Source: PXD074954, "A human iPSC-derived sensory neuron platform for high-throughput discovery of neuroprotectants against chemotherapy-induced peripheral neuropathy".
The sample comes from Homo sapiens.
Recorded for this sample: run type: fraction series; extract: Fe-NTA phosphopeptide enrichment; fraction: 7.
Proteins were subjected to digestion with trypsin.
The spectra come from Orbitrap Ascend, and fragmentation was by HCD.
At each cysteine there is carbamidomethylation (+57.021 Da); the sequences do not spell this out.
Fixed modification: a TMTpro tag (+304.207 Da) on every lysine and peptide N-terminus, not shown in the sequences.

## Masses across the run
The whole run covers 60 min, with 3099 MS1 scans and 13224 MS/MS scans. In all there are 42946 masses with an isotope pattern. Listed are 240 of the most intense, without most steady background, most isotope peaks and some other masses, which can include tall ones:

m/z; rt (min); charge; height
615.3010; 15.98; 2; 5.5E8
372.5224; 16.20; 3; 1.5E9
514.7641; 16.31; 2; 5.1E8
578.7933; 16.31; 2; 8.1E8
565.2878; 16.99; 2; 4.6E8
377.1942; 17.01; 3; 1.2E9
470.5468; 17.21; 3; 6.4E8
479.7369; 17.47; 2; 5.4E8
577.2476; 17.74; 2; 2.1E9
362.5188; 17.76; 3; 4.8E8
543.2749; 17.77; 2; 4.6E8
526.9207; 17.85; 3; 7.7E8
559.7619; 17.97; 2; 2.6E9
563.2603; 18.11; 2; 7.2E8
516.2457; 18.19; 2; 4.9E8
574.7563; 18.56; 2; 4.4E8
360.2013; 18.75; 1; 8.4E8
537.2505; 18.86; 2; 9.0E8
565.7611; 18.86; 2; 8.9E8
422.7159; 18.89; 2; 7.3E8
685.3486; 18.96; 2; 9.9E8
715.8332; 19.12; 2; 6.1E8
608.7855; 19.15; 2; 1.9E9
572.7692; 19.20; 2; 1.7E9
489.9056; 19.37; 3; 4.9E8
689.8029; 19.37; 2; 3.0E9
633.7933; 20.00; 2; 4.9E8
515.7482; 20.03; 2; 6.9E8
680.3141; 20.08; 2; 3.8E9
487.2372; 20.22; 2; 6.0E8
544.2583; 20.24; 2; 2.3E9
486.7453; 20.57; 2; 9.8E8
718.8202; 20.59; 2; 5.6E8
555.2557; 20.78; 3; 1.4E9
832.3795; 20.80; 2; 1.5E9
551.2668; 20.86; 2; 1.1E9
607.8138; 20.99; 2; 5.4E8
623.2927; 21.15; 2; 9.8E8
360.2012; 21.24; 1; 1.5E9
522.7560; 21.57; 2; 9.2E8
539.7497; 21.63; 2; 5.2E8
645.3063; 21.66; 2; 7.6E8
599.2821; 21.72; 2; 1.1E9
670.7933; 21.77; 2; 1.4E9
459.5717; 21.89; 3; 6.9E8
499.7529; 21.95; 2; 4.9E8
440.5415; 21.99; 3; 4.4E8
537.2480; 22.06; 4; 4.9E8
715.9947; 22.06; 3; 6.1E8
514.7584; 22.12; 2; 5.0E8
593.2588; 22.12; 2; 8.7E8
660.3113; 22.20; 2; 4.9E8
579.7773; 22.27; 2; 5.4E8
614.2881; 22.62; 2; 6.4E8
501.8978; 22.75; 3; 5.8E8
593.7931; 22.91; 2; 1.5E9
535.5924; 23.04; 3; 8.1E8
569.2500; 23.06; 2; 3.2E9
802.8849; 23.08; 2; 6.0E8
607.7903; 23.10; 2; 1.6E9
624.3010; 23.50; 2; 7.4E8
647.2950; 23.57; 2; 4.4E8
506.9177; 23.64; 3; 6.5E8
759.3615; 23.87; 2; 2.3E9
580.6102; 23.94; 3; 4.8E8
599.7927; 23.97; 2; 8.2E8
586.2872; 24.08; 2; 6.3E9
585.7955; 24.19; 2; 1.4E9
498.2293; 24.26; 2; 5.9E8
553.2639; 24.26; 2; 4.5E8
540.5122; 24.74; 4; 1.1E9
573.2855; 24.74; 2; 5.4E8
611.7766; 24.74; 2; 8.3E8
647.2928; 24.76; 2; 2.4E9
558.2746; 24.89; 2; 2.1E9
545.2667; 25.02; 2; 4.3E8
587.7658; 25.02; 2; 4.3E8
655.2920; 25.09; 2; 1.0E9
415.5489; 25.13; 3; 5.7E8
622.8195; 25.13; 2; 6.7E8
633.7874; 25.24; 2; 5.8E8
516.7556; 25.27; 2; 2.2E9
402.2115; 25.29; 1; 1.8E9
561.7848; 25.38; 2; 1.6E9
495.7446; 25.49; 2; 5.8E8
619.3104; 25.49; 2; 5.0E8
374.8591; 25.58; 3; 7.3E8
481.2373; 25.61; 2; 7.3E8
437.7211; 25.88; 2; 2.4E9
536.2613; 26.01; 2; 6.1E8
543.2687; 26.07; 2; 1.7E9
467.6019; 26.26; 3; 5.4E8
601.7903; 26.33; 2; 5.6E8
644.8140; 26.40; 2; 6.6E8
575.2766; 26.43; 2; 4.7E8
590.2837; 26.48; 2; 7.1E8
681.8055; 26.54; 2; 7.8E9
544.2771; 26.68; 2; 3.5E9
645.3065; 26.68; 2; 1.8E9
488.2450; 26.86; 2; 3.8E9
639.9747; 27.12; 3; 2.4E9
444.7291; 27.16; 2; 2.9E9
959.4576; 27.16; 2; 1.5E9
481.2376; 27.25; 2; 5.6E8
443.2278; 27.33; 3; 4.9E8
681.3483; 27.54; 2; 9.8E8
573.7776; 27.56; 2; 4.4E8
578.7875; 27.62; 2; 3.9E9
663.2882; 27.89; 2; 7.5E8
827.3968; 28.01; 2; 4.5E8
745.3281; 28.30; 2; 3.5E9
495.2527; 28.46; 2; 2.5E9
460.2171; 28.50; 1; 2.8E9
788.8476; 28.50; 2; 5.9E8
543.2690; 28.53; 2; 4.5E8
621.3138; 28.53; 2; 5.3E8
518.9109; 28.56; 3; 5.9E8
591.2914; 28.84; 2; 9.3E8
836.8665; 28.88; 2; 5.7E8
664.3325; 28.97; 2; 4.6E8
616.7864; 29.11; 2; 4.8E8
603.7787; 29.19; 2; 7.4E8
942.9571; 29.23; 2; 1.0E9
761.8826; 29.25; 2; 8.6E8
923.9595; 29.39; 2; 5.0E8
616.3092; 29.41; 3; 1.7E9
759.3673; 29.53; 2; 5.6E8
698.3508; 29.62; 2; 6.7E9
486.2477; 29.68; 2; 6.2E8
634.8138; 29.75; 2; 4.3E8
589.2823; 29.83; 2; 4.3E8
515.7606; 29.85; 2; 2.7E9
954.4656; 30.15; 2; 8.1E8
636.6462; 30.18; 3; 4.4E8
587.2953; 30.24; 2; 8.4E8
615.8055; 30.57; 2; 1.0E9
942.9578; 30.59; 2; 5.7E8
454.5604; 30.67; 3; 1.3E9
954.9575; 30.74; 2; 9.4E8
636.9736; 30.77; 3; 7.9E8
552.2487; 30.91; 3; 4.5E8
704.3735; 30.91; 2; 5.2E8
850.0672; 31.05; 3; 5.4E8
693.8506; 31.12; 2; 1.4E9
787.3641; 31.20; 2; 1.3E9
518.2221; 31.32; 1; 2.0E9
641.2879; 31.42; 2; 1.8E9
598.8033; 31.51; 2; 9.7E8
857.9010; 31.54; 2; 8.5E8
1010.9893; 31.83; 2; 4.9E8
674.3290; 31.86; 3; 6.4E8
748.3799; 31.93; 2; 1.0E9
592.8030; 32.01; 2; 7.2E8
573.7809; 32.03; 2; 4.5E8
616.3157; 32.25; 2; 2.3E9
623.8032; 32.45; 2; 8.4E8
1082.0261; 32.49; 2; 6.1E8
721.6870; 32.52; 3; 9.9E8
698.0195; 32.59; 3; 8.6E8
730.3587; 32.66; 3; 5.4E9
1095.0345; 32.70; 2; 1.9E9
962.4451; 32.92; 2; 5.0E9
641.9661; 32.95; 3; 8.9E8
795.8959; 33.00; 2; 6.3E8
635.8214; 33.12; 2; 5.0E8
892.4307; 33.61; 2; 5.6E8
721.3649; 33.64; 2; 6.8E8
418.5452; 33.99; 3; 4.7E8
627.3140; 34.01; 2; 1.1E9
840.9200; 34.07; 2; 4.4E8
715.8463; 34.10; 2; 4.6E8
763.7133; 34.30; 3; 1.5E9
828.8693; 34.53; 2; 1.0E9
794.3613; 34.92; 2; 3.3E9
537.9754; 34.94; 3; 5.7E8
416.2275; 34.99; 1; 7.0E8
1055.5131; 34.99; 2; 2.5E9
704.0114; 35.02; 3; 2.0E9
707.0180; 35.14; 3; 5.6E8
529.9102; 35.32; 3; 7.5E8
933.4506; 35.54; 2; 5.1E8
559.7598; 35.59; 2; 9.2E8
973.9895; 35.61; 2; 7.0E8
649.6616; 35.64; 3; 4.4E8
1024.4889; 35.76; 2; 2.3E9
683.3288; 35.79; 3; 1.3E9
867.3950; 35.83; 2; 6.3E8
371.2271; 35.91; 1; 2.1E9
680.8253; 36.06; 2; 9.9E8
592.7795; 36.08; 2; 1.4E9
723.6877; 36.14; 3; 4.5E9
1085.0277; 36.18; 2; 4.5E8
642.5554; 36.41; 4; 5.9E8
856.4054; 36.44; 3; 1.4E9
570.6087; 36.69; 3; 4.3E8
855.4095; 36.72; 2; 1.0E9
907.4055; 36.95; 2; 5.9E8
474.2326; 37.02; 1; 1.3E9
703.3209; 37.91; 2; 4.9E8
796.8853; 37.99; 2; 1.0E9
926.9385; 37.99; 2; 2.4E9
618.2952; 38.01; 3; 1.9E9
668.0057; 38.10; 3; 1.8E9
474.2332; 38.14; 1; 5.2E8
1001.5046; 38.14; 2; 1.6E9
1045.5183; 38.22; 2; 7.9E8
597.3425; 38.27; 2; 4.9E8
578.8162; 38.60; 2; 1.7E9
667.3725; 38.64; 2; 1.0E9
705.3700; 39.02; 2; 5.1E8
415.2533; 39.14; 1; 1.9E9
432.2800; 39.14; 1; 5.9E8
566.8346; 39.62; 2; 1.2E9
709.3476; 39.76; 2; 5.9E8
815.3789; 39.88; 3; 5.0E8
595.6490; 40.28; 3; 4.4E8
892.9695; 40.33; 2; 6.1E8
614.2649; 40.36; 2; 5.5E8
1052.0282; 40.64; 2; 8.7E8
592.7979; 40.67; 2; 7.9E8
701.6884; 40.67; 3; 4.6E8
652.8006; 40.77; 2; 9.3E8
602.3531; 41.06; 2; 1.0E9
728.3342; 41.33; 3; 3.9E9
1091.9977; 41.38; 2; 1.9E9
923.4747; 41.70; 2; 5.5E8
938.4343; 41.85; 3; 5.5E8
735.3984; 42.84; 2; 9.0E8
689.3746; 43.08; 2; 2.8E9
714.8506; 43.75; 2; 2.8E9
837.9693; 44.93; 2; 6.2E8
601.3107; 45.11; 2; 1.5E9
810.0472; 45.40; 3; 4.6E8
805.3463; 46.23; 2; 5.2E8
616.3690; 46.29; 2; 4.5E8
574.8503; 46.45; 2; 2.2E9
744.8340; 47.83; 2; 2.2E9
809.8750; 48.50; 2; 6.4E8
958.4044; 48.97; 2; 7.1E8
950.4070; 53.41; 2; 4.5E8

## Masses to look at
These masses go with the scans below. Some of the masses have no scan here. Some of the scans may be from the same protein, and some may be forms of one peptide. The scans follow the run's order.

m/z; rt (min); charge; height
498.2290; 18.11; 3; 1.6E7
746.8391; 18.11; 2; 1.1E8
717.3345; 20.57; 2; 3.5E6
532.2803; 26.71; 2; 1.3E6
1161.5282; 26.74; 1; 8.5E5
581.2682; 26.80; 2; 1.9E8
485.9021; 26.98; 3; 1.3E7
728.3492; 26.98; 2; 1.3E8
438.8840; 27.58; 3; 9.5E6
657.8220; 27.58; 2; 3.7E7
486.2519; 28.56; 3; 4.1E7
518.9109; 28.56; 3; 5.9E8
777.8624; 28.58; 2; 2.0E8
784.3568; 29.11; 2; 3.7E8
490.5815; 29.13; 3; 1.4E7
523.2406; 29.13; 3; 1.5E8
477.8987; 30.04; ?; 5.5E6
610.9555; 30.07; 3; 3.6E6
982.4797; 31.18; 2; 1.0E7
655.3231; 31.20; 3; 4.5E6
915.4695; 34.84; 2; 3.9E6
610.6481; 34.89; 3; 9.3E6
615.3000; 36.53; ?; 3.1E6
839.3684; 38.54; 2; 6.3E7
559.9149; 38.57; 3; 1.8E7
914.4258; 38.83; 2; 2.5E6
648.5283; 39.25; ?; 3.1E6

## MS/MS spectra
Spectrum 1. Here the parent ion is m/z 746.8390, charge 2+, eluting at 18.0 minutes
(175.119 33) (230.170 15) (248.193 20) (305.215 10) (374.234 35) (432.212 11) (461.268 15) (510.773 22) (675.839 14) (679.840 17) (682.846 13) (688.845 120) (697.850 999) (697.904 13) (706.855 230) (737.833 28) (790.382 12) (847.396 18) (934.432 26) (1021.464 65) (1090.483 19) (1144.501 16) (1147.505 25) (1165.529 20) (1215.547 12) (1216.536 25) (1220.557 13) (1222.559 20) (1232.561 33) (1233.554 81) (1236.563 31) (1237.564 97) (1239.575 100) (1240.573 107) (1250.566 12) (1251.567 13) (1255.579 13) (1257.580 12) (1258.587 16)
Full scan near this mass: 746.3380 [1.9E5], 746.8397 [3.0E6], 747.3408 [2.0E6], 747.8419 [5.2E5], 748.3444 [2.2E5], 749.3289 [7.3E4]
Labelled peaks: 697.850 precursor-H3PO4 2+, 1021.464 y13, 175.119 y1, 737.833 precursor-H2O 2+, 934.432 y12, 847.396 y11, 461.268 b2-H3PO4, 790.382 y10, 305.215 intact tag
Proposed peptide: S(+79.97)SSGSGGGGTAGAR, strong
Source protein: CUE domain-containing protein 1 (CUEDC1, Q9NWM3)

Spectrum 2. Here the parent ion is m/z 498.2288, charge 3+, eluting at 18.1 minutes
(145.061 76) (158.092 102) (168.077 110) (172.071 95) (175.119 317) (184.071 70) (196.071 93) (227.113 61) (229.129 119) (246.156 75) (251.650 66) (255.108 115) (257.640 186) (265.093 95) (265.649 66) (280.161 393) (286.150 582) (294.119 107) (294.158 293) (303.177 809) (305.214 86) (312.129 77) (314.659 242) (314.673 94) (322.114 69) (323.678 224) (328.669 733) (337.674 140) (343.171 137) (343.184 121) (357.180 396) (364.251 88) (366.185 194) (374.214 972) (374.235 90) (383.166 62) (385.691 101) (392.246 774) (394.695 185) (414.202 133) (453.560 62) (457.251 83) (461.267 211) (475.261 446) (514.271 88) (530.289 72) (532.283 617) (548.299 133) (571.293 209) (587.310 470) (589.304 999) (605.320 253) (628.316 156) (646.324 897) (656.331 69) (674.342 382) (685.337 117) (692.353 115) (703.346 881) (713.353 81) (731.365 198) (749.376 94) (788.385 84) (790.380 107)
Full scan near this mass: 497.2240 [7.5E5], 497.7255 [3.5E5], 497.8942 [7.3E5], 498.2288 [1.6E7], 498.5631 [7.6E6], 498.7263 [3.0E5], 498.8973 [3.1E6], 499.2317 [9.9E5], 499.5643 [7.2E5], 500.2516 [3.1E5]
Labelled peaks: 589.304 y7, 374.214 y4, 646.324 y8, 703.346 y9, 303.177 y3, 392.246 b1, 532.283 y6, 286.150 y3-NH3, 475.261 y5, 175.119 y1, 605.320 b4-H3PO4, 314.659 y8-H2O 2+, 461.267 b2-H3PO4, 571.293 y7-H2O, 257.640 y6-H2O 2+, 628.316 y8-H2O, 343.171 y9-H2O 2+, 548.299 b3-H3PO4, 229.129 y2-NH3, 685.337 y9-H2O, 692.353 b5-H3PO4, 790.380 y10, 158.092 y1-NH3, 172.071 int. GGG, 749.376 b6-H3PO4, 364.251 a1, 514.271 y6-H2O, 305.214 intact tag, 457.251 y5-H2O, 145.061 int. SG, 246.156 y2
Proposed peptide: SS(+79.97)SGSGGGGTAGAR, weak; alternatively SSS(+79.97)GSGGGGTAGAR, weak; alternatively S(+79.97)SSGSGGGGTAGAR, very weak; alternatively SSSGS(+79.97)GGGGTAGAR, very weak
Source protein: CUE domain-containing protein 1 (CUEDC1, Q9NWM3)

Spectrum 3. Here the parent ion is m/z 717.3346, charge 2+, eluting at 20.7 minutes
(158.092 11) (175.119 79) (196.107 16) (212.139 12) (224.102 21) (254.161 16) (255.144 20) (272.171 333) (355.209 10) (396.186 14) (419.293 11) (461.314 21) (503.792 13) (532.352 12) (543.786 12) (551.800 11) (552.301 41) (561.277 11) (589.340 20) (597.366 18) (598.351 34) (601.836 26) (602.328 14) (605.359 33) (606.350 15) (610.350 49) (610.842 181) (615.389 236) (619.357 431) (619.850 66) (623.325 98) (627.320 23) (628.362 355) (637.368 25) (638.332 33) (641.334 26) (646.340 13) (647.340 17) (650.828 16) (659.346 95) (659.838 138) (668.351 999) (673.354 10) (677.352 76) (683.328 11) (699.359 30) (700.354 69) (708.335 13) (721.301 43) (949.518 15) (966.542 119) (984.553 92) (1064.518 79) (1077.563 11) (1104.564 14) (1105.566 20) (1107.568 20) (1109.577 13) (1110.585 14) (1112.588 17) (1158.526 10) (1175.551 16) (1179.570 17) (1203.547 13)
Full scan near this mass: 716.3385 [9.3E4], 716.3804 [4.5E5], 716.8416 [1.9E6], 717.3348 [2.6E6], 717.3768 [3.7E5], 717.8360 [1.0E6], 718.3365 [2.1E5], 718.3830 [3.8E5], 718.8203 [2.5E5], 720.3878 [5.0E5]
Labelled peaks: 668.351 precursor-H3PO4 2+, 272.171 y2, 615.389 b3-H3PO4, 623.325 y6-H3PO4, 175.119 y1, 1064.518 b7-H3PO4, 721.301 y6, 461.314 b1, 255.144 y2-NH3, 254.161 y2-H2O, 532.352 b2, 158.092 y1-NH3, 355.209 y3-H3PO4
Proposed peptide: RAT(+79.97)PNGT(+79.97)PR, very strong
Source protein: Ras-related GTP-binding protein D (RRAGD, Q9NQL2)

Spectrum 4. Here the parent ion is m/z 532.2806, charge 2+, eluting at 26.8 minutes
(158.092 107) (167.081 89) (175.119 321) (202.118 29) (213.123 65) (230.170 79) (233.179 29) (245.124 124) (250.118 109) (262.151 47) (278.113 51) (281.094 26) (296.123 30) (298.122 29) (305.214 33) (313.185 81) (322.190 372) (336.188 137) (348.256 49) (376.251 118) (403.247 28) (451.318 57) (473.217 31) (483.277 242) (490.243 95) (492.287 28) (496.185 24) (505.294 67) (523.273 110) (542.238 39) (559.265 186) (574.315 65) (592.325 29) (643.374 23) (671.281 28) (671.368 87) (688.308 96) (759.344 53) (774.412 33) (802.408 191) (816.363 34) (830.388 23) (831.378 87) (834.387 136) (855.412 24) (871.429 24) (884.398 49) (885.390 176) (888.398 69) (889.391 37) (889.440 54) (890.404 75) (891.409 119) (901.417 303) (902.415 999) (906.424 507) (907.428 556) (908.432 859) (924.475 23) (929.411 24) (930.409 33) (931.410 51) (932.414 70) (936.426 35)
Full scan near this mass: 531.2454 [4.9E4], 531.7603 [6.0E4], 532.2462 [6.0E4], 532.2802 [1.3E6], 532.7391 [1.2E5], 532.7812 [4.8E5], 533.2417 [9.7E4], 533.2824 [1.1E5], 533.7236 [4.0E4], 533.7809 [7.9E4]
Labelled peaks: 175.119 y1, 802.408 b5, 559.265 y5, 245.124 y2-NH3, 376.251 b1, 523.273 precursor-H2O 2+, 158.092 y1-NH3, 688.308 y6, 490.243 y4, 671.368 b4, 505.294 b2, 574.315 b3, 889.440 b6, 278.113 int. ES(-18.01)P-H2O, 348.256 a1, 262.151 y2, 542.238 y5-NH3, 774.412 a5, 305.214 intact tag, 473.217 y4-NH3, 296.123 int. ES(-18.01)P, 298.122 int. S(-18.01)PM, 671.281 y6-NH3, 871.429 b6-H2O, 643.374 a4
Proposed peptide: AES(-18.01)PMSR, strong
Source protein: Coiled-coil domain-containing protein 9B (CCDC9B, Q6ZUT6)

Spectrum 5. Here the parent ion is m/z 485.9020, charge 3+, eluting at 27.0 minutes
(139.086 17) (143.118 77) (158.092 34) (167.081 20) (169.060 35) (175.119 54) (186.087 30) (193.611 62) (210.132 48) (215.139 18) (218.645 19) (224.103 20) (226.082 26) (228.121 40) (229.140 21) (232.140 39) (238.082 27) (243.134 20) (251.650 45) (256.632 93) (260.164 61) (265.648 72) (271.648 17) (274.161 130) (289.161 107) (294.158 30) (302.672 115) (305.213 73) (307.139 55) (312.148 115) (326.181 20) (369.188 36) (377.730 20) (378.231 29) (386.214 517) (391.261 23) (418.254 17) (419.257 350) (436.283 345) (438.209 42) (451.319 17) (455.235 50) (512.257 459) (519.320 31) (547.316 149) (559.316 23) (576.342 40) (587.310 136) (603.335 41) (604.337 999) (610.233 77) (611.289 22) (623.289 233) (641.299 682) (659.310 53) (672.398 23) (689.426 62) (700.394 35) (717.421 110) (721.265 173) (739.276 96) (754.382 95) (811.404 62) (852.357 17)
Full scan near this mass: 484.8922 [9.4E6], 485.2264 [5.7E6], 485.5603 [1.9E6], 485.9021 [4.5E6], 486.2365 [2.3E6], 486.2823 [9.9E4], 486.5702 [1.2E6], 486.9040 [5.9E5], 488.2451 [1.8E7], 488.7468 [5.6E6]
Labelled peaks: 604.337 b3, 641.299 y7-H3PO4, 386.214 y4, 512.257 y6-H3PO4, 419.257 b1, 721.265 y7-H2O, 547.316 b2, 587.310 b3-NH3, 717.421 b4, 289.161 y3, 739.276 y7, 754.382 y8-H3PO4, 256.632 y6-H3PO4 2+, 610.233 y6, 305.213 intact tag, 811.404 y9-H3PO4, 689.426 a4, 193.611 y4 2+, 175.119 y1, 455.235 y5-H3PO4, 228.121 y5-H3PO4 2+, 576.342 a3, 232.140 y2, 369.188 y4-NH3, 700.394 b4-NH3, 158.092 y1-NH3, 519.320 a2, 186.087 int. QG, 391.261 a1, 243.134 int. IE, 215.139 int. IE-CO, 852.357 y8
Proposed peptide: NQGIEGS(+79.97)PGGR, very strong
Source protein: Coiled-coil domain-containing protein 9B (CCDC9B, Q6ZUT6)

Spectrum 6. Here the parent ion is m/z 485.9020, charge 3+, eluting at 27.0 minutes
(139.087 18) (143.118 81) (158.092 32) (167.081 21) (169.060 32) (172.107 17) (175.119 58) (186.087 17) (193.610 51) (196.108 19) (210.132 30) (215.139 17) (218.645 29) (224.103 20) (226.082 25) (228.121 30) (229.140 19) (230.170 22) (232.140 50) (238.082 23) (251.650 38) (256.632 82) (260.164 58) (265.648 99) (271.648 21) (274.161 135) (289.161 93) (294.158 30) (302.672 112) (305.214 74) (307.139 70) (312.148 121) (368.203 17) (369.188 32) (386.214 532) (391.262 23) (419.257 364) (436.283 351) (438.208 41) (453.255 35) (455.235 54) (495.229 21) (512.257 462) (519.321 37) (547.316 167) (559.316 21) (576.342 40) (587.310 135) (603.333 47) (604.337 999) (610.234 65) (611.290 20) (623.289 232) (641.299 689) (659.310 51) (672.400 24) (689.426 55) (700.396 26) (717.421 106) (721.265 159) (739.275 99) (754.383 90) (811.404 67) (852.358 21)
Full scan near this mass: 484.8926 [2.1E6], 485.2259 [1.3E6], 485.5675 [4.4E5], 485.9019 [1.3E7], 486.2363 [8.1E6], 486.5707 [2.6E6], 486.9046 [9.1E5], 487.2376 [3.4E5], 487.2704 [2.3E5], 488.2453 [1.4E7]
The same precursor as scan 5 and at about the same time. Recurring here: scan 5's y1, y2, y3, y4, y4 2+, y6, y7 and y8.
Labelled peaks: 604.337 b3, 641.299 y7-H3PO4, 386.214 y4, 512.257 y6-H3PO4, 419.257 b1, 547.316 b2, 721.265 y7-H2O, 587.310 b3-NH3, 717.421 b4, 739.275 y7, 289.161 y3, 754.383 y8-H3PO4, 256.632 y6-H3PO4 2+, 305.214 intact tag, 811.404 y9-H3PO4, 610.234 y6, 175.119 y1, 689.426 a4, 455.235 y5-H3PO4, 193.610 y4 2+, 232.140 y2, 576.342 a3, 519.321 a2, 158.092 y1-NH3, 369.188 y4-NH3, 228.121 y5-H3PO4 2+, 700.396 b4-NH3, 391.262 a1, 852.358 y8, 368.203 y4-H2O, 186.087 int. QG
Proposed peptide: NQGIEGS(+79.97)PGGR, very strong
Source protein: Coiled-coil domain-containing protein 9B (CCDC9B, Q6ZUT6)

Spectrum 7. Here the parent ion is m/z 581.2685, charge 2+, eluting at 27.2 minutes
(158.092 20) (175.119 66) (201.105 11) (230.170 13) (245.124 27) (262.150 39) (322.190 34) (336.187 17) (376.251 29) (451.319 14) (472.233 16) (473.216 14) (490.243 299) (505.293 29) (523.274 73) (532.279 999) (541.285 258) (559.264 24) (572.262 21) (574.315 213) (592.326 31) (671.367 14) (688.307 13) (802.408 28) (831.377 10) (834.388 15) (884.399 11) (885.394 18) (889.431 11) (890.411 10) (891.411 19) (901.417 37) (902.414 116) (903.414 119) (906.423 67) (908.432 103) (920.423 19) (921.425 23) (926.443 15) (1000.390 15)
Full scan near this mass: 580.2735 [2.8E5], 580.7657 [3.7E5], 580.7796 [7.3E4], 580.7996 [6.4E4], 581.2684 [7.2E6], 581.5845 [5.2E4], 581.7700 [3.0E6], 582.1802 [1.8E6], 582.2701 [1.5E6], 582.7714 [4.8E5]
Compared with scan 4, this peptide measures about 97.98 Da heavier. Recurring here: that scan's b1, b2, y1, y2 and y4.
Labelled peaks: 532.279 precursor-H3PO4 2+, 490.243 y4, 574.315 b3-H3PO4, 175.119 y1, 262.150 y2, 376.251 b1, 505.293 b2, 802.408 b5-H3PO4, 245.124 y2-NH3, 559.264 y5-H3PO4, 572.262 precursor-H2O 2+, 158.092 y1-NH3, 472.233 y4-H2O, 473.216 y4-NH3, 671.367 b4-H3PO4, 688.307 y6-H3PO4, 889.431 b6-H3PO4
Proposed peptide: AES(+79.97)PMSR, very strong
Source protein: Coiled-coil domain-containing protein 9B (CCDC9B, Q6ZUT6)

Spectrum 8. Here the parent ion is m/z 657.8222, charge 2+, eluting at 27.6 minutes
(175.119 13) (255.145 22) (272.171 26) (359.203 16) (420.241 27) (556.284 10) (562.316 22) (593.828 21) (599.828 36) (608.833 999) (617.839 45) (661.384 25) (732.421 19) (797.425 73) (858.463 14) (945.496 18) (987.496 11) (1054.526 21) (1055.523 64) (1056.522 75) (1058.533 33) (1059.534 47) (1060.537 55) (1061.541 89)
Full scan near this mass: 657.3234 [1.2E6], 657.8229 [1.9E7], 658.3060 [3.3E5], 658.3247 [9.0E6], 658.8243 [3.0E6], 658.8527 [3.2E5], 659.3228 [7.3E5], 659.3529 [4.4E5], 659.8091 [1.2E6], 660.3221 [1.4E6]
Labelled peaks: 608.833 precursor-H3PO4 2+, 797.425 y9-H3PO4, 420.241 b1, 272.171 y2, 661.384 b4, 562.316 b3, 255.145 y2-NH3, 732.421 b5, 945.496 b8-H3PO4, 359.203 y3, 858.463 b7-H3PO4, 175.119 y1, 556.284 y6-H3PO4
Proposed peptide: DAAVAGS(+79.97)SPR, strong; alternatively DAAVAGSS(+79.97)PR, very weak
Source protein: Phosphatidylinositol polyphosphate 5-phosphatase type IV (INPP5E, Q9NRR6)

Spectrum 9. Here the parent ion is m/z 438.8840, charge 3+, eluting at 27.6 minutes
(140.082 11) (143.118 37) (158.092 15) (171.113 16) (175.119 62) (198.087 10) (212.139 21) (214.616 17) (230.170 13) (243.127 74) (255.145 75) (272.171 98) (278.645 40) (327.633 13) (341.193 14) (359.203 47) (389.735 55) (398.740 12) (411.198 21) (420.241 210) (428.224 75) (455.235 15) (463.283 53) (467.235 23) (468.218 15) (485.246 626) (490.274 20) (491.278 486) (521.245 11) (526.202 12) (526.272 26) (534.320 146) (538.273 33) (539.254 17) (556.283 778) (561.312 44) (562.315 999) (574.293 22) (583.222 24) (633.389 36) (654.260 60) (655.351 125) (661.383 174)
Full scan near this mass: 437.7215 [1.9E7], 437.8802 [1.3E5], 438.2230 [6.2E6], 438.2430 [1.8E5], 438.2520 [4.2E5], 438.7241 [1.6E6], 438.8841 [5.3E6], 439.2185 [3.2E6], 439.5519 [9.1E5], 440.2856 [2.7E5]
Same neutral mass as scan 8, in a different charge state and at about the same time. Shared peaks include scan 8's b1, b3, b4, y1, y2 and y3.
Labelled peaks: 562.315 b3, 556.283 y6-H3PO4, 485.246 y5-H3PO4, 491.278 b2, 420.241 b1, 661.383 b4, 534.320 a3, 655.351 y7-H3PO4, 272.171 y2, 255.145 y2-NH3, 428.224 y4-H3PO4, 243.127 y5-H3PO4 2+, 175.119 y1, 654.260 y6, 463.283 a2, 359.203 y3, 278.645 y6-H3PO4 2+, 143.118 int. AV-CO, 633.389 a4, 583.222 y5, 214.616 y4-H3PO4 2+, 171.113 int. AV, 158.092 y1-NH3, 341.193 y3-H2O, 327.633 y6 2+, 526.202 y4
Proposed peptide: DAAVAGS(+79.97)SPR, strong; alternatively DAAVAGSS(+79.97)PR, very weak
Source protein: Phosphatidylinositol polyphosphate 5-phosphatase type IV (INPP5E, Q9NRR6)

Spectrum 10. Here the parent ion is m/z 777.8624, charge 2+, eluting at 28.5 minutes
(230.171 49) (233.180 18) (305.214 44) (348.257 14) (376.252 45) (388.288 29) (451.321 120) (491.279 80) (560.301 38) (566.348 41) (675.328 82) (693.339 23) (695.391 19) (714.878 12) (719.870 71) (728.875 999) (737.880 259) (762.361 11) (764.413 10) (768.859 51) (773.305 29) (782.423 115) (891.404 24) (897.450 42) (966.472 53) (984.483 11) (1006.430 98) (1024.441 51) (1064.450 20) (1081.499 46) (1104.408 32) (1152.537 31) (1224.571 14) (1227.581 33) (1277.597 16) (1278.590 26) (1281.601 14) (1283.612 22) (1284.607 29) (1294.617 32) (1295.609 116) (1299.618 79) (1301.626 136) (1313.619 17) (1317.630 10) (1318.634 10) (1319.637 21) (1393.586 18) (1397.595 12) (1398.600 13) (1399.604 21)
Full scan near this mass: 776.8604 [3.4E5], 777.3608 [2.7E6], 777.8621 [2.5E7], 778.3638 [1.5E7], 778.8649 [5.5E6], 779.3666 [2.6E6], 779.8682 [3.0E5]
Labelled peaks: 728.875 precursor-H3PO4 2+, 451.321 y1, 782.423 y4, 1006.430 b7-H3PO4, 675.328 b4-H3PO4, 491.279 b2, 966.472 y6-H3PO4, 768.859 precursor-H2O 2+, 1081.499 y7-H3PO4, 376.252 b1, 305.214 intact tag, 897.450 y5, 566.348 y2, 560.301 b3-H3PO4, 1104.408 b7, 773.305 b4, 891.404 b6-H3PO4, 1064.450 y6, 695.391 y3, 348.257 a1, 762.361 b5-H3PO4, 764.413 y4-H2O
Proposed peptide: ADS(+79.97)DSEDK, very strong
Source protein: Chromobox protein homolog 1 (CBX1, P83916)

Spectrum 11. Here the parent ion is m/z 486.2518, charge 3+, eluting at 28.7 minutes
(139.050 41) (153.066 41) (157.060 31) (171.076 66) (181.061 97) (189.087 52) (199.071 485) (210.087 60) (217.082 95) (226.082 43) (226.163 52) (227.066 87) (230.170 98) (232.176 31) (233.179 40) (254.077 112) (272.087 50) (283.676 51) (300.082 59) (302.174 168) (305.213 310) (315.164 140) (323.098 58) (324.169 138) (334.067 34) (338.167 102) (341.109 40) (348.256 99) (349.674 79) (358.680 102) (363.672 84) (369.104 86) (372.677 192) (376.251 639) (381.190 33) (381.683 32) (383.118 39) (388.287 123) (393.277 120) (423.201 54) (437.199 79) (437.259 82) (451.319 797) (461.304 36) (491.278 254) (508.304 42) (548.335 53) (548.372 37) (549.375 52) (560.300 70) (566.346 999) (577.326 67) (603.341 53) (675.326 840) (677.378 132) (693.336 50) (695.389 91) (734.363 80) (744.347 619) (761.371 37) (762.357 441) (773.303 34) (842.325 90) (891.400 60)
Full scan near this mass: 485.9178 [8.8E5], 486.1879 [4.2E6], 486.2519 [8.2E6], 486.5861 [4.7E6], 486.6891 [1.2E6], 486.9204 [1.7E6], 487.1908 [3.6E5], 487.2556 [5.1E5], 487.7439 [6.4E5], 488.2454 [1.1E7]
Compared with scan 10, this peptide measures about 97.98 Da lighter. Shared peaks include scan 10's b1, b2, y1, y2 and y3. Shifted by that mass: that scan's b4 to 675.326.
Labelled peaks: 566.346 y2, 675.326 b4, 451.319 y1, 376.251 b1, 744.347 b5-H2O, 199.071 int. SE-H2O, 762.357 b5, 305.213 intact tag, 491.278 b2, 677.378 y3-H2O, 254.077 int. S(-18.01)DS-H2O, 348.256 a1, 217.082 int. SE, 695.389 y3, 734.363 a5, 560.300 b3, 891.400 b6, 300.082 int. DS(-18.01)D, 548.335 y2-H2O, 189.087 int. SE-CO, 226.163 y1 2+, 283.676 y2 2+, 272.087 int. S(-18.01)DS
Proposed peptide: ADS(-18.01)DSEDK, moderate; alternatively ADSDS(-18.01)EDK, very weak
Source protein: Chromobox protein homolog 1 (CBX1, P83916)

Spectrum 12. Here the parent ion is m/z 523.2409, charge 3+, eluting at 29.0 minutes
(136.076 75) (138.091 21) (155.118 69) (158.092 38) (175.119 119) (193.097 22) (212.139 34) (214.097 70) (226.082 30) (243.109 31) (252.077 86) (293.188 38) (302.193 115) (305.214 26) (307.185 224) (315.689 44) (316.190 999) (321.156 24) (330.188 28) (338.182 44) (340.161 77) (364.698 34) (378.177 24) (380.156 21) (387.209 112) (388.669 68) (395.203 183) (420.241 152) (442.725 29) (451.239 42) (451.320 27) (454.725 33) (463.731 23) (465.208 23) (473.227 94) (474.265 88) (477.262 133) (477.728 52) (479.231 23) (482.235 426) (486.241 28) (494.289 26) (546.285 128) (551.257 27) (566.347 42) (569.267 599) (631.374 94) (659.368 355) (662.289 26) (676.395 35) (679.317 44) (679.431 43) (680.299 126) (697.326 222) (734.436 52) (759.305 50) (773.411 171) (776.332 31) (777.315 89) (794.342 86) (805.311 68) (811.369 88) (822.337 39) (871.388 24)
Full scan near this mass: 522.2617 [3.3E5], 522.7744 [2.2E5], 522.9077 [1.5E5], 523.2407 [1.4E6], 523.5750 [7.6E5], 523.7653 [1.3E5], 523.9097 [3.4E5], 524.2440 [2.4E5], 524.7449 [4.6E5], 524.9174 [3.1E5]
Labelled peaks: 569.267 y5, 482.235 y4, 659.368 b4-H3PO4, 697.326 y6, 395.203 y3, 773.411 b5-H3PO4, 420.241 b1, 477.262 b2, 546.285 b3-H3PO4, 680.299 y6-NH3, 175.119 y1, 811.369 y7, 794.342 y7-NH3, 340.161 y6-H2O 2+, 136.076 Y immonium, 338.182 y2, 679.317 y6-H2O, 158.092 y1-NH3, 243.109 int. NQ, 551.257 y5-H2O, 305.214 intact tag, 871.388 b5, 378.177 y3-NH3, 321.156 y2-NH3, 465.208 y4-NH3
Proposed peptide: DGS(+79.97)LNQSSGYR, very strong
Source protein: Tyrosine-protein kinase Fyn (FYN, P06241)

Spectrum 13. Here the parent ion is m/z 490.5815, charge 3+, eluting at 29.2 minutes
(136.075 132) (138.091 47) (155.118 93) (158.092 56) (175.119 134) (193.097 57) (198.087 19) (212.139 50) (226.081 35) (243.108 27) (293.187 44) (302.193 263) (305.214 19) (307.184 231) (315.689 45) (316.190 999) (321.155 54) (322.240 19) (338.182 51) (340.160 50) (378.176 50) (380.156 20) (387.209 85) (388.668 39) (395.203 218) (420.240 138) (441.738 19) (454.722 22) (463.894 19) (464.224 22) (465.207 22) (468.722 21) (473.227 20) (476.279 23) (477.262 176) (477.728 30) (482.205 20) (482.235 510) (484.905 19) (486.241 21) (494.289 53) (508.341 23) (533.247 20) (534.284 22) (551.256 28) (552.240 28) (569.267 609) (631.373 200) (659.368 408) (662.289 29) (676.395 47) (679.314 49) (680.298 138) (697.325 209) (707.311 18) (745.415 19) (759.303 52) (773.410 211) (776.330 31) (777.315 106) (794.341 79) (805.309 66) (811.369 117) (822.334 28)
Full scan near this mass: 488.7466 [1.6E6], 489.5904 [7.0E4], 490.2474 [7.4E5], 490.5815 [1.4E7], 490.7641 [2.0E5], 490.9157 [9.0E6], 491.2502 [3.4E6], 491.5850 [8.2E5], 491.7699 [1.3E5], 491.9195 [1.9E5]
Compared with scan 12, the neutral mass is about 97.98 Da lighter. Shared peaks include that scan's b2, y1, y2, y3, y4, y5, y6 and y7. Shifted by that mass: that scan's b5 to 773.410.
Labelled peaks: 569.267 y5, 482.235 y4, 659.368 b4, 395.203 y3, 773.410 b5, 697.325 y6, 631.373 a4, 477.262 b2, 420.240 b1, 680.298 y6-NH3, 175.119 y1, 136.075 Y immonium, 811.369 y7, 794.341 y7-NH3, 158.092 y1-NH3, 321.155 y2-NH3, 338.182 y2, 378.176 y3-NH3, 340.160 y6-H2O 2+, 679.314 y6-H2O, 551.256 y5-H2O, 552.240 y5-NH3, 243.108 int. NQ, 465.207 y4-NH3, 464.224 y4-H2O, 305.214 intact tag, 745.415 a5, 484.905 precursor-NH3 3+
Proposed peptide: DGS(-18.01)LNQSSGYR, strong
Source protein: Tyrosine-protein kinase Fyn (FYN, P06241)

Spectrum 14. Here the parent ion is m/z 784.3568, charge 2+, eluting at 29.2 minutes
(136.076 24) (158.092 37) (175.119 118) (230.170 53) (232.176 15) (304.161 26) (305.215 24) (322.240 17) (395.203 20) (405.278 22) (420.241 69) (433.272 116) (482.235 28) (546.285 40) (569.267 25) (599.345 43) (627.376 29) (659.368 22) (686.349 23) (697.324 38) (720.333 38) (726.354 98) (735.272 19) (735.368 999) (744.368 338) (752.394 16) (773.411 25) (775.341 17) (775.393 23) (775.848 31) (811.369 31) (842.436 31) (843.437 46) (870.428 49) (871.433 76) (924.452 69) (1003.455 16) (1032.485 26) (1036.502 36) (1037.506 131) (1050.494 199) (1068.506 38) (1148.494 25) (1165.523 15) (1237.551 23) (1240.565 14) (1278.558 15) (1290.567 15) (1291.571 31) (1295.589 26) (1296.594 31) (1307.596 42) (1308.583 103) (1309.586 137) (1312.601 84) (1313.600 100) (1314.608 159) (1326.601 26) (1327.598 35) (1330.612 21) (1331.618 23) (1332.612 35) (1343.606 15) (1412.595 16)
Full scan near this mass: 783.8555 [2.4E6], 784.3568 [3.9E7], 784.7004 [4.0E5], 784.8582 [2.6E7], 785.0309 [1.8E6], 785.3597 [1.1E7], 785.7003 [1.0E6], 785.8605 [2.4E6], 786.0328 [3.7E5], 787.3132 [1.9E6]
The same neutral mass as scan 12, at another charge and at about the same time. Shared peaks include that scan's b1, y1, y3, y4, y5, y6 and y7.
Labelled peaks: 735.368 precursor-H3PO4 2+, 1050.494 y10-H3PO4, 175.119 y1, 420.241 b1, 924.452 y8, 546.285 b3-H3PO4, 697.324 y6, 158.092 y1-NH3, 775.848 precursor-NH3 2+, 811.369 y7, 482.235 y4, 773.411 b5-H3PO4, 569.267 y5, 136.076 Y immonium, 305.215 intact tag, 659.368 b4-H3PO4, 395.203 y3
Proposed peptide: DGS(+79.97)LNQSSGYR, very strong
Source protein: Tyrosine-protein kinase Fyn (FYN, P06241)

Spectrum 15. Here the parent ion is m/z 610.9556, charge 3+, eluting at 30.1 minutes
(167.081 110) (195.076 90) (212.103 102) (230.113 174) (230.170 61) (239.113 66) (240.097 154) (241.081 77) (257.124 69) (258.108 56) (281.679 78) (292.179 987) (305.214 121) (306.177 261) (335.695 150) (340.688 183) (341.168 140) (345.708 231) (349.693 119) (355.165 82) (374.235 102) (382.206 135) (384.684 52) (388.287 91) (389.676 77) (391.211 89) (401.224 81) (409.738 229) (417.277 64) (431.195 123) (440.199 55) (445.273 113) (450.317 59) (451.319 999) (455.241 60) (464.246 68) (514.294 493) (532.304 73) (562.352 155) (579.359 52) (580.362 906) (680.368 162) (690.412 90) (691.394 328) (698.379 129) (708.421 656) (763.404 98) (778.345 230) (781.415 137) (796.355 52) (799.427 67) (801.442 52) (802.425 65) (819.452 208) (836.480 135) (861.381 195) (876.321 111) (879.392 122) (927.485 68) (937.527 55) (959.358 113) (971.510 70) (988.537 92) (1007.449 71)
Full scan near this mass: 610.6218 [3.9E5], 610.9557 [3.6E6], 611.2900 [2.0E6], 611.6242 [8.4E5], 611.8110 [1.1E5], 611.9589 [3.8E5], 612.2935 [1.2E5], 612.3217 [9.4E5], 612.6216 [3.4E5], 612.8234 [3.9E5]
Labelled peaks: 451.319 y1, 580.362 y2, 708.421 y3, 691.394 y3-NH3, 345.708 y3-H2O 2+, 409.738 y4-H2O 2+, 819.452 y4-NH3, 230.113 int. TQ, 562.352 y2-H2O, 240.097 int. QE-H2O, 836.480 y4, 305.214 intact tag, 445.273 b2-H3PO4, 876.321 b5-H2O, 212.103 int. TQ-H2O, 690.412 y3-H2O, 281.679 y2-H2O 2+, 257.124 int. QQ, 258.108 int. QE, 937.527 y5, 796.355 b5-H3PO4
Proposed peptide: S(+79.97)AS(+79.97)PSTQQEK, moderate; alternatively SAS(+79.97)PS(+79.97)TQQEK, very weak; alternatively S(+79.97)ASPS(+79.97)TQQEK, very weak
Source protein: Protein AF-17 (MLLT6, P55198)

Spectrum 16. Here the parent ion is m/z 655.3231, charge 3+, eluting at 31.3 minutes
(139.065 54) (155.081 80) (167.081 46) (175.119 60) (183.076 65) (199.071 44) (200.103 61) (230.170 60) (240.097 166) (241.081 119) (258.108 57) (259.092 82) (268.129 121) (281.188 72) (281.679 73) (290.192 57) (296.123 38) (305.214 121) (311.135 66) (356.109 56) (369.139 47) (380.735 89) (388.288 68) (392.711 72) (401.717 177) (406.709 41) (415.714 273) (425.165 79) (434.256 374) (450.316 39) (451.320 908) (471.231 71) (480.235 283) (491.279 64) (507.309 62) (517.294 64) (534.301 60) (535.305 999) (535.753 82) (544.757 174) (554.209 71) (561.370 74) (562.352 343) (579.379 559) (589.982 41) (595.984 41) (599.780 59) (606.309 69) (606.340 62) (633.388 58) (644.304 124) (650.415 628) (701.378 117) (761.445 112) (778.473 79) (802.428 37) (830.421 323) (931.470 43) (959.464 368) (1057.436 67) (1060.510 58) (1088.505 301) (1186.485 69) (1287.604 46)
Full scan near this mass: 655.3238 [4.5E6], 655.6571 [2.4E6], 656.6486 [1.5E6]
Labelled peaks: 535.305 b2, 451.320 y1, 650.415 y3, 579.379 y2, 434.256 b1, 959.464 b6-H3PO4, 562.352 y2-NH3, 830.421 b5-H3PO4, 1088.505 b7-H3PO4, 240.097 int. EQ-H2O, 305.214 intact tag, 241.081 int. EE-H2O, 701.378 b4-H3PO4, 761.445 y4-NH3, 259.092 int. EE, 778.473 y4, 561.370 y2-H2O, 281.679 y2-NH3 2+, 1186.485 b7, 1057.436 b6, 517.294 b2-H2O, 507.309 a2, 200.103 int. QA, 633.388 y3-NH3, 258.108 int. EQ, 290.192 y2 2+, 1287.604 b9-H3PO4
Proposed peptide: ETPS(+79.97)EEEQAQK, very strong
Source protein: Coiled-coil domain-containing protein 9B (CCDC9B, Q6ZUT6)

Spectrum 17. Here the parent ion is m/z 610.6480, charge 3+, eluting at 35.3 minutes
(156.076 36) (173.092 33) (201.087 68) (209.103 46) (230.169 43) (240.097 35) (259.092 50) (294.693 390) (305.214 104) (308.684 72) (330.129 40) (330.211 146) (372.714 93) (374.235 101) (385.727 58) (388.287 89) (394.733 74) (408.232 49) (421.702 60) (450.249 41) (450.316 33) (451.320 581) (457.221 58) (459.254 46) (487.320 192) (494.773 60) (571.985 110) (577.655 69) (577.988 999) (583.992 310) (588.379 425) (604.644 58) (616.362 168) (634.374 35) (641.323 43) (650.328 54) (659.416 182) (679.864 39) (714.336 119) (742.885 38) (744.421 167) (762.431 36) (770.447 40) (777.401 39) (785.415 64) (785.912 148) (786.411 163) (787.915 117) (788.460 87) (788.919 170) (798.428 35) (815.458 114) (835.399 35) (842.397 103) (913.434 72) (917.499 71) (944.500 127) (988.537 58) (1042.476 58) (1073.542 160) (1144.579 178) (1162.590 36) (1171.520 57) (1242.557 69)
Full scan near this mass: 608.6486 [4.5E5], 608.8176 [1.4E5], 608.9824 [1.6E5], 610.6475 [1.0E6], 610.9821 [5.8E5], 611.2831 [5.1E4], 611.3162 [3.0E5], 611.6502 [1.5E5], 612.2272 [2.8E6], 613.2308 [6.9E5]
Labelled peaks: 577.988 precursor-H3PO4 3+, 451.320 y1, 588.379 y2, 294.693 y2 2+, 487.320 b2-H3PO4, 659.416 y3, 1144.579 b8-H3PO4, 616.362 b3-H3PO4, 744.421 b4-H3PO4, 1073.542 b7-H3PO4, 330.211 y3 2+, 944.500 b6-H3PO4, 714.336 b3, 815.458 b5-H3PO4, 305.214 intact tag, 842.397 b4, 788.460 y4, 394.733 y4 2+, 913.434 b5, 917.499 y5, 1242.557 b8, 201.087 int. AE, 494.773 y6 2+, 604.644 precursor-H2O 3+, 1042.476 b6, 385.727 y4-H2O 2+, 988.537 y6, 1171.520 b7, 259.092 int. EE, 459.254 y5 2+, 209.103 int. AH, 641.323 b9-H3PO4 2+, 450.249 y5-H2O 2+, 770.447 y4-H2O, 330.129 int. AEE, 679.864 y9 2+, 173.092 int. AE-CO
Proposed peptide: S(+79.97)IEQAEEAHK, very strong
Source protein: Transcription factor HIVEP2 (HIVEP2, P31629)

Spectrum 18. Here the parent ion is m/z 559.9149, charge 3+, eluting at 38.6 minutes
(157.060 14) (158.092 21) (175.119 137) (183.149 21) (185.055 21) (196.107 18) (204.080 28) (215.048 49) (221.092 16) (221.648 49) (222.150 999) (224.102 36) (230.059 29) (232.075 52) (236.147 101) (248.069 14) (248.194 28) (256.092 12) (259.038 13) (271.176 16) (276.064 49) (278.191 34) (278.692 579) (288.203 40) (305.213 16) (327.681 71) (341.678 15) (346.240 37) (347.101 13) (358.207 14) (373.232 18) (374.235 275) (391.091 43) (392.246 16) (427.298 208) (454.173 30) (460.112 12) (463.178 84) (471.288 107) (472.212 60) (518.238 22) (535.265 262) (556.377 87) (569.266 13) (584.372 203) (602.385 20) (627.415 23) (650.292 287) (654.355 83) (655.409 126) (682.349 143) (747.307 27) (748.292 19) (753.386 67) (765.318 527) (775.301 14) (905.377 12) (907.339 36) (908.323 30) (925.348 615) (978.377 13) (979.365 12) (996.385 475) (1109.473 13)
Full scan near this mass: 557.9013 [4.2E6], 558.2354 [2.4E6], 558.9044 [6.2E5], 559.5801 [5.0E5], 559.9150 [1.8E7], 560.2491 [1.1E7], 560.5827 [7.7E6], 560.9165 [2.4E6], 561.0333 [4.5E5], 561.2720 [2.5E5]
Labelled peaks: 925.348 y7, 765.318 y6, 996.385 y8, 650.292 y5, 535.265 y4, 584.372 b3-H3PO4, 682.349 b3, 175.119 y1, 655.409 b4-H3PO4, 471.288 b2-H3PO4, 463.178 y7 2+, 654.355 a3, 753.386 b4, 472.212 b1, 232.075 int. AC, 276.064 int. CD, 391.091 int. CDD, 288.203 y2, 907.339 y7-H2O, 908.323 y7-NH3, 454.173 y7-H2O 2+, 230.059 int. CS-H2O, 204.080 int. AC-CO, 747.307 y6-H2O, 518.238 y4-NH3, 158.092 y1-NH3, 748.292 y6-NH3, 305.213 intact tag, 271.176 y2-NH3, 358.207 y3-NH3, 248.069 int. CS, 347.101 int. ACD, 569.266 b2, 1109.473 y9, 978.377 y8-H2O, 979.365 y8-NH3
Proposed peptide: S(+79.97)PLACDDCSLR, very strong
Source protein: Phosphatidylinositol polyphosphate 5-phosphatase type IV (INPP5E, Q9NRR6)

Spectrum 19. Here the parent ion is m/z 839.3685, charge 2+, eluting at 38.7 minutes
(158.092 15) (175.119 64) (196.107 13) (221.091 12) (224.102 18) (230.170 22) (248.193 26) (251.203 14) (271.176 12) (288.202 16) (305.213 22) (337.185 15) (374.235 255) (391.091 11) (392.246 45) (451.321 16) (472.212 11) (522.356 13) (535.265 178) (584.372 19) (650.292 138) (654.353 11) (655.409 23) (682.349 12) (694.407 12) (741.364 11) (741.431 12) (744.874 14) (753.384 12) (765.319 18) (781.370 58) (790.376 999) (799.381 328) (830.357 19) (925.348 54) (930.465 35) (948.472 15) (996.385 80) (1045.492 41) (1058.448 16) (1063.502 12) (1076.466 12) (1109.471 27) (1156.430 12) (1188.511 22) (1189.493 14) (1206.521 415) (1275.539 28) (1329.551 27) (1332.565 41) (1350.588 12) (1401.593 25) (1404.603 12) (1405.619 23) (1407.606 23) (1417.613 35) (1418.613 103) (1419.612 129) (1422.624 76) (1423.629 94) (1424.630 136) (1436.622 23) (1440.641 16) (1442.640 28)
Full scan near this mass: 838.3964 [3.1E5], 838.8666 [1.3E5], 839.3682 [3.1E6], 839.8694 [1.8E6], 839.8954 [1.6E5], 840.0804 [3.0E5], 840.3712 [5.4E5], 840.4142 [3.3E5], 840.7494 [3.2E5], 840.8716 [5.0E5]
The same neutral mass as scan 18, in a different charge state and at about the same time. Recurring here: scan 18's y1, y2, y4, y5, y6, y7, y8 and y9.
Labelled peaks: 790.376 precursor-H3PO4 2+, 1206.521 y10, 535.265 y4, 650.292 y5, 996.385 y8, 175.119 y1, 925.348 y7, 1045.492 b7-H3PO4, 930.465 b6-H3PO4, 1109.471 y9, 655.409 b4-H3PO4, 1188.511 y10-H2O, 305.213 intact tag, 584.372 b3-H3PO4, 830.357 precursor-H2O 2+, 765.319 y6, 288.202 y2, 158.092 y1-NH3, 1189.493 y10-NH3, 753.384 b4, 682.349 b3, 271.176 y2-NH3, 391.091 int. CDD, 472.212 b1, 654.353 a3
Proposed peptide: S(+79.97)PLACDDCSLR, very strong
Source protein: Phosphatidylinositol polyphosphate 5-phosphatase type IV (INPP5E, Q9NRR6)

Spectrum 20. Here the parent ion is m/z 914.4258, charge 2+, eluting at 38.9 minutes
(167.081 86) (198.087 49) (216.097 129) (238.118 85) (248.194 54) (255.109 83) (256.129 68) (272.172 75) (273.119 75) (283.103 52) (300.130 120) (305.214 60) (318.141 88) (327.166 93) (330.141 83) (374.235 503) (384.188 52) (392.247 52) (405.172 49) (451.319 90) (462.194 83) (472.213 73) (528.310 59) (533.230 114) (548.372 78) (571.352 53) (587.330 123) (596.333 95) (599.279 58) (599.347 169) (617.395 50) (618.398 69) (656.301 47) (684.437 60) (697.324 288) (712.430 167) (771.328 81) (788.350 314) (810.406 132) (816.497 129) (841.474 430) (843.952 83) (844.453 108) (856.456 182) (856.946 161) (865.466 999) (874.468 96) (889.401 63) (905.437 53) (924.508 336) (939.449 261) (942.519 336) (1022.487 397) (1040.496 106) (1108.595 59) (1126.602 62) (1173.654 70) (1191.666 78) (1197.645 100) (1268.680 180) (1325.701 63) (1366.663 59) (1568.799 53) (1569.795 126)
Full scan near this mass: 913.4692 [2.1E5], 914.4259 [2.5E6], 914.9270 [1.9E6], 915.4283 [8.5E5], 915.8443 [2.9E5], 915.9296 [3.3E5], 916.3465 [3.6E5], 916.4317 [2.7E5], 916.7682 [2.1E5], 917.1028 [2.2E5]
Labelled peaks: 841.474 b6-H3PO4, 1022.487 b7-H2O, 942.519 b7-H3PO4, 788.350 y9, 697.324 b4, 939.449 b6, 1268.680 b11-H3PO4, 599.347 b4-H3PO4, 712.430 b5-H3PO4, 810.406 b5, 216.097 int. SQ, 300.130 y3-H2O, 533.230 y6, 1040.496 b7, 1197.645 b10-H3PO4, 327.166 int. PSAA, 318.141 y3, 238.118 int. PSA-H2O, 330.141 int. GSQG, 462.194 y5, 255.109 int. GSQ-H2O, 771.328 y9-NH3, 273.119 int. GSQ, 472.213 b1, 256.129 int. PSA, 1325.701 b12-H3PO4, 889.401 y10, 1126.602 b9-H3PO4, 305.214 intact tag, 1366.663 b11, 528.310 b3-H3PO4, 384.188 int. PSAAG, 405.172 y4, 198.087 int. SQ-H2O
Proposed peptide: S(+79.97)PGALETPSAAGSQGN, very strong
Source protein: PALM2-AKAP2 fusion protein (PALM2AKAP2, Q9Y2D5)

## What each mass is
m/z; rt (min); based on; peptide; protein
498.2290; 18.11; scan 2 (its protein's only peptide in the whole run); SS(+79.97)SGSGGGGTAGAR (site uncertain); CUEDC1 (rests on one peptide)
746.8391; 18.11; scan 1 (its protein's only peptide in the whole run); S(+79.97)SSGSGGGGTAGAR; CUEDC1 (rests on one peptide)
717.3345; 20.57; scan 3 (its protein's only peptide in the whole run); RAT(+79.97)PNGT(+79.97)PR; RRAGD (rests on one peptide)
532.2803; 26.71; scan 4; AES(-18.01)PMSR; CCDC9B
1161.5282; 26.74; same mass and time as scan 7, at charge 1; AES(+79.97)PMSR; CCDC9B
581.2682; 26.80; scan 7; AES(+79.97)PMSR; CCDC9B
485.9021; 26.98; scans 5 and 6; NQGIEGS(+79.97)PGGR; CCDC9B
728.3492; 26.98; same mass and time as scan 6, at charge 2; NQGIEGS(+79.97)PGGR; CCDC9B
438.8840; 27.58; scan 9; DAAVAGS(+79.97)SPR (site uncertain); INPP5E
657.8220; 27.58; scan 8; DAAVAGS(+79.97)SPR (site uncertain); INPP5E
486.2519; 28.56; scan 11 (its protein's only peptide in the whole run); ADS(-18.01)DSEDK (site uncertain); CBX1 (rests on one peptide)
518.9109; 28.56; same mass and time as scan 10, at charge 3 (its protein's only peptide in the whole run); ADS(+79.97)DSEDK; CBX1 (rests on one peptide)
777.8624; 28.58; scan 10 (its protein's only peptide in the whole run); ADS(+79.97)DSEDK; CBX1 (rests on one peptide)
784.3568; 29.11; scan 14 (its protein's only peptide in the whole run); DGS(+79.97)LNQSSGYR; FYN (rests on one peptide)
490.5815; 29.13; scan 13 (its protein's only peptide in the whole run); DGS(-18.01)LNQSSGYR; FYN (rests on one peptide)
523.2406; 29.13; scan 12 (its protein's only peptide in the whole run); DGS(+79.97)LNQSSGYR; FYN (rests on one peptide)
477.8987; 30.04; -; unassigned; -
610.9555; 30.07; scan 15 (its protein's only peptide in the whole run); S(+79.97)AS(+79.97)PSTQQEK (site uncertain); MLLT6 (rests on one peptide)
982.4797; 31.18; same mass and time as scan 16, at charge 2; ETPS(+79.97)EEEQAQK; CCDC9B
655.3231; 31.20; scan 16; ETPS(+79.97)EEEQAQK; CCDC9B
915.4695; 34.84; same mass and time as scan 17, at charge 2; S(+79.97)IEQAEEAHK; HIVEP2
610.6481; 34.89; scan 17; S(+79.97)IEQAEEAHK; HIVEP2
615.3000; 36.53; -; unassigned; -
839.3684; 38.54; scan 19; S(+79.97)PLACDDCSLR; INPP5E
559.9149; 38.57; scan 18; S(+79.97)PLACDDCSLR; INPP5E
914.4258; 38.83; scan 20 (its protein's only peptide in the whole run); S(+79.97)PGALETPSAAGSQGN; PALM2AKAP2 (rests on one peptide)
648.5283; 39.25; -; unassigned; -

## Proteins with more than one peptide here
- Scans 4, 5, 6, 7 and 16: 3 peptides of Coiled-coil domain-containing protein 9B (CCDC9B, Q6ZUT6). These scans cover residues 53-59, 187-197 and 361-371 of its 534 residues.
- Scans 8, 9, 18 and 19: 2 peptides of Phosphatidylinositol polyphosphate 5-phosphatase type IV (INPP5E, Q9NRR6). These scans cover residues 175-184 and 241-251 of its 644 residues.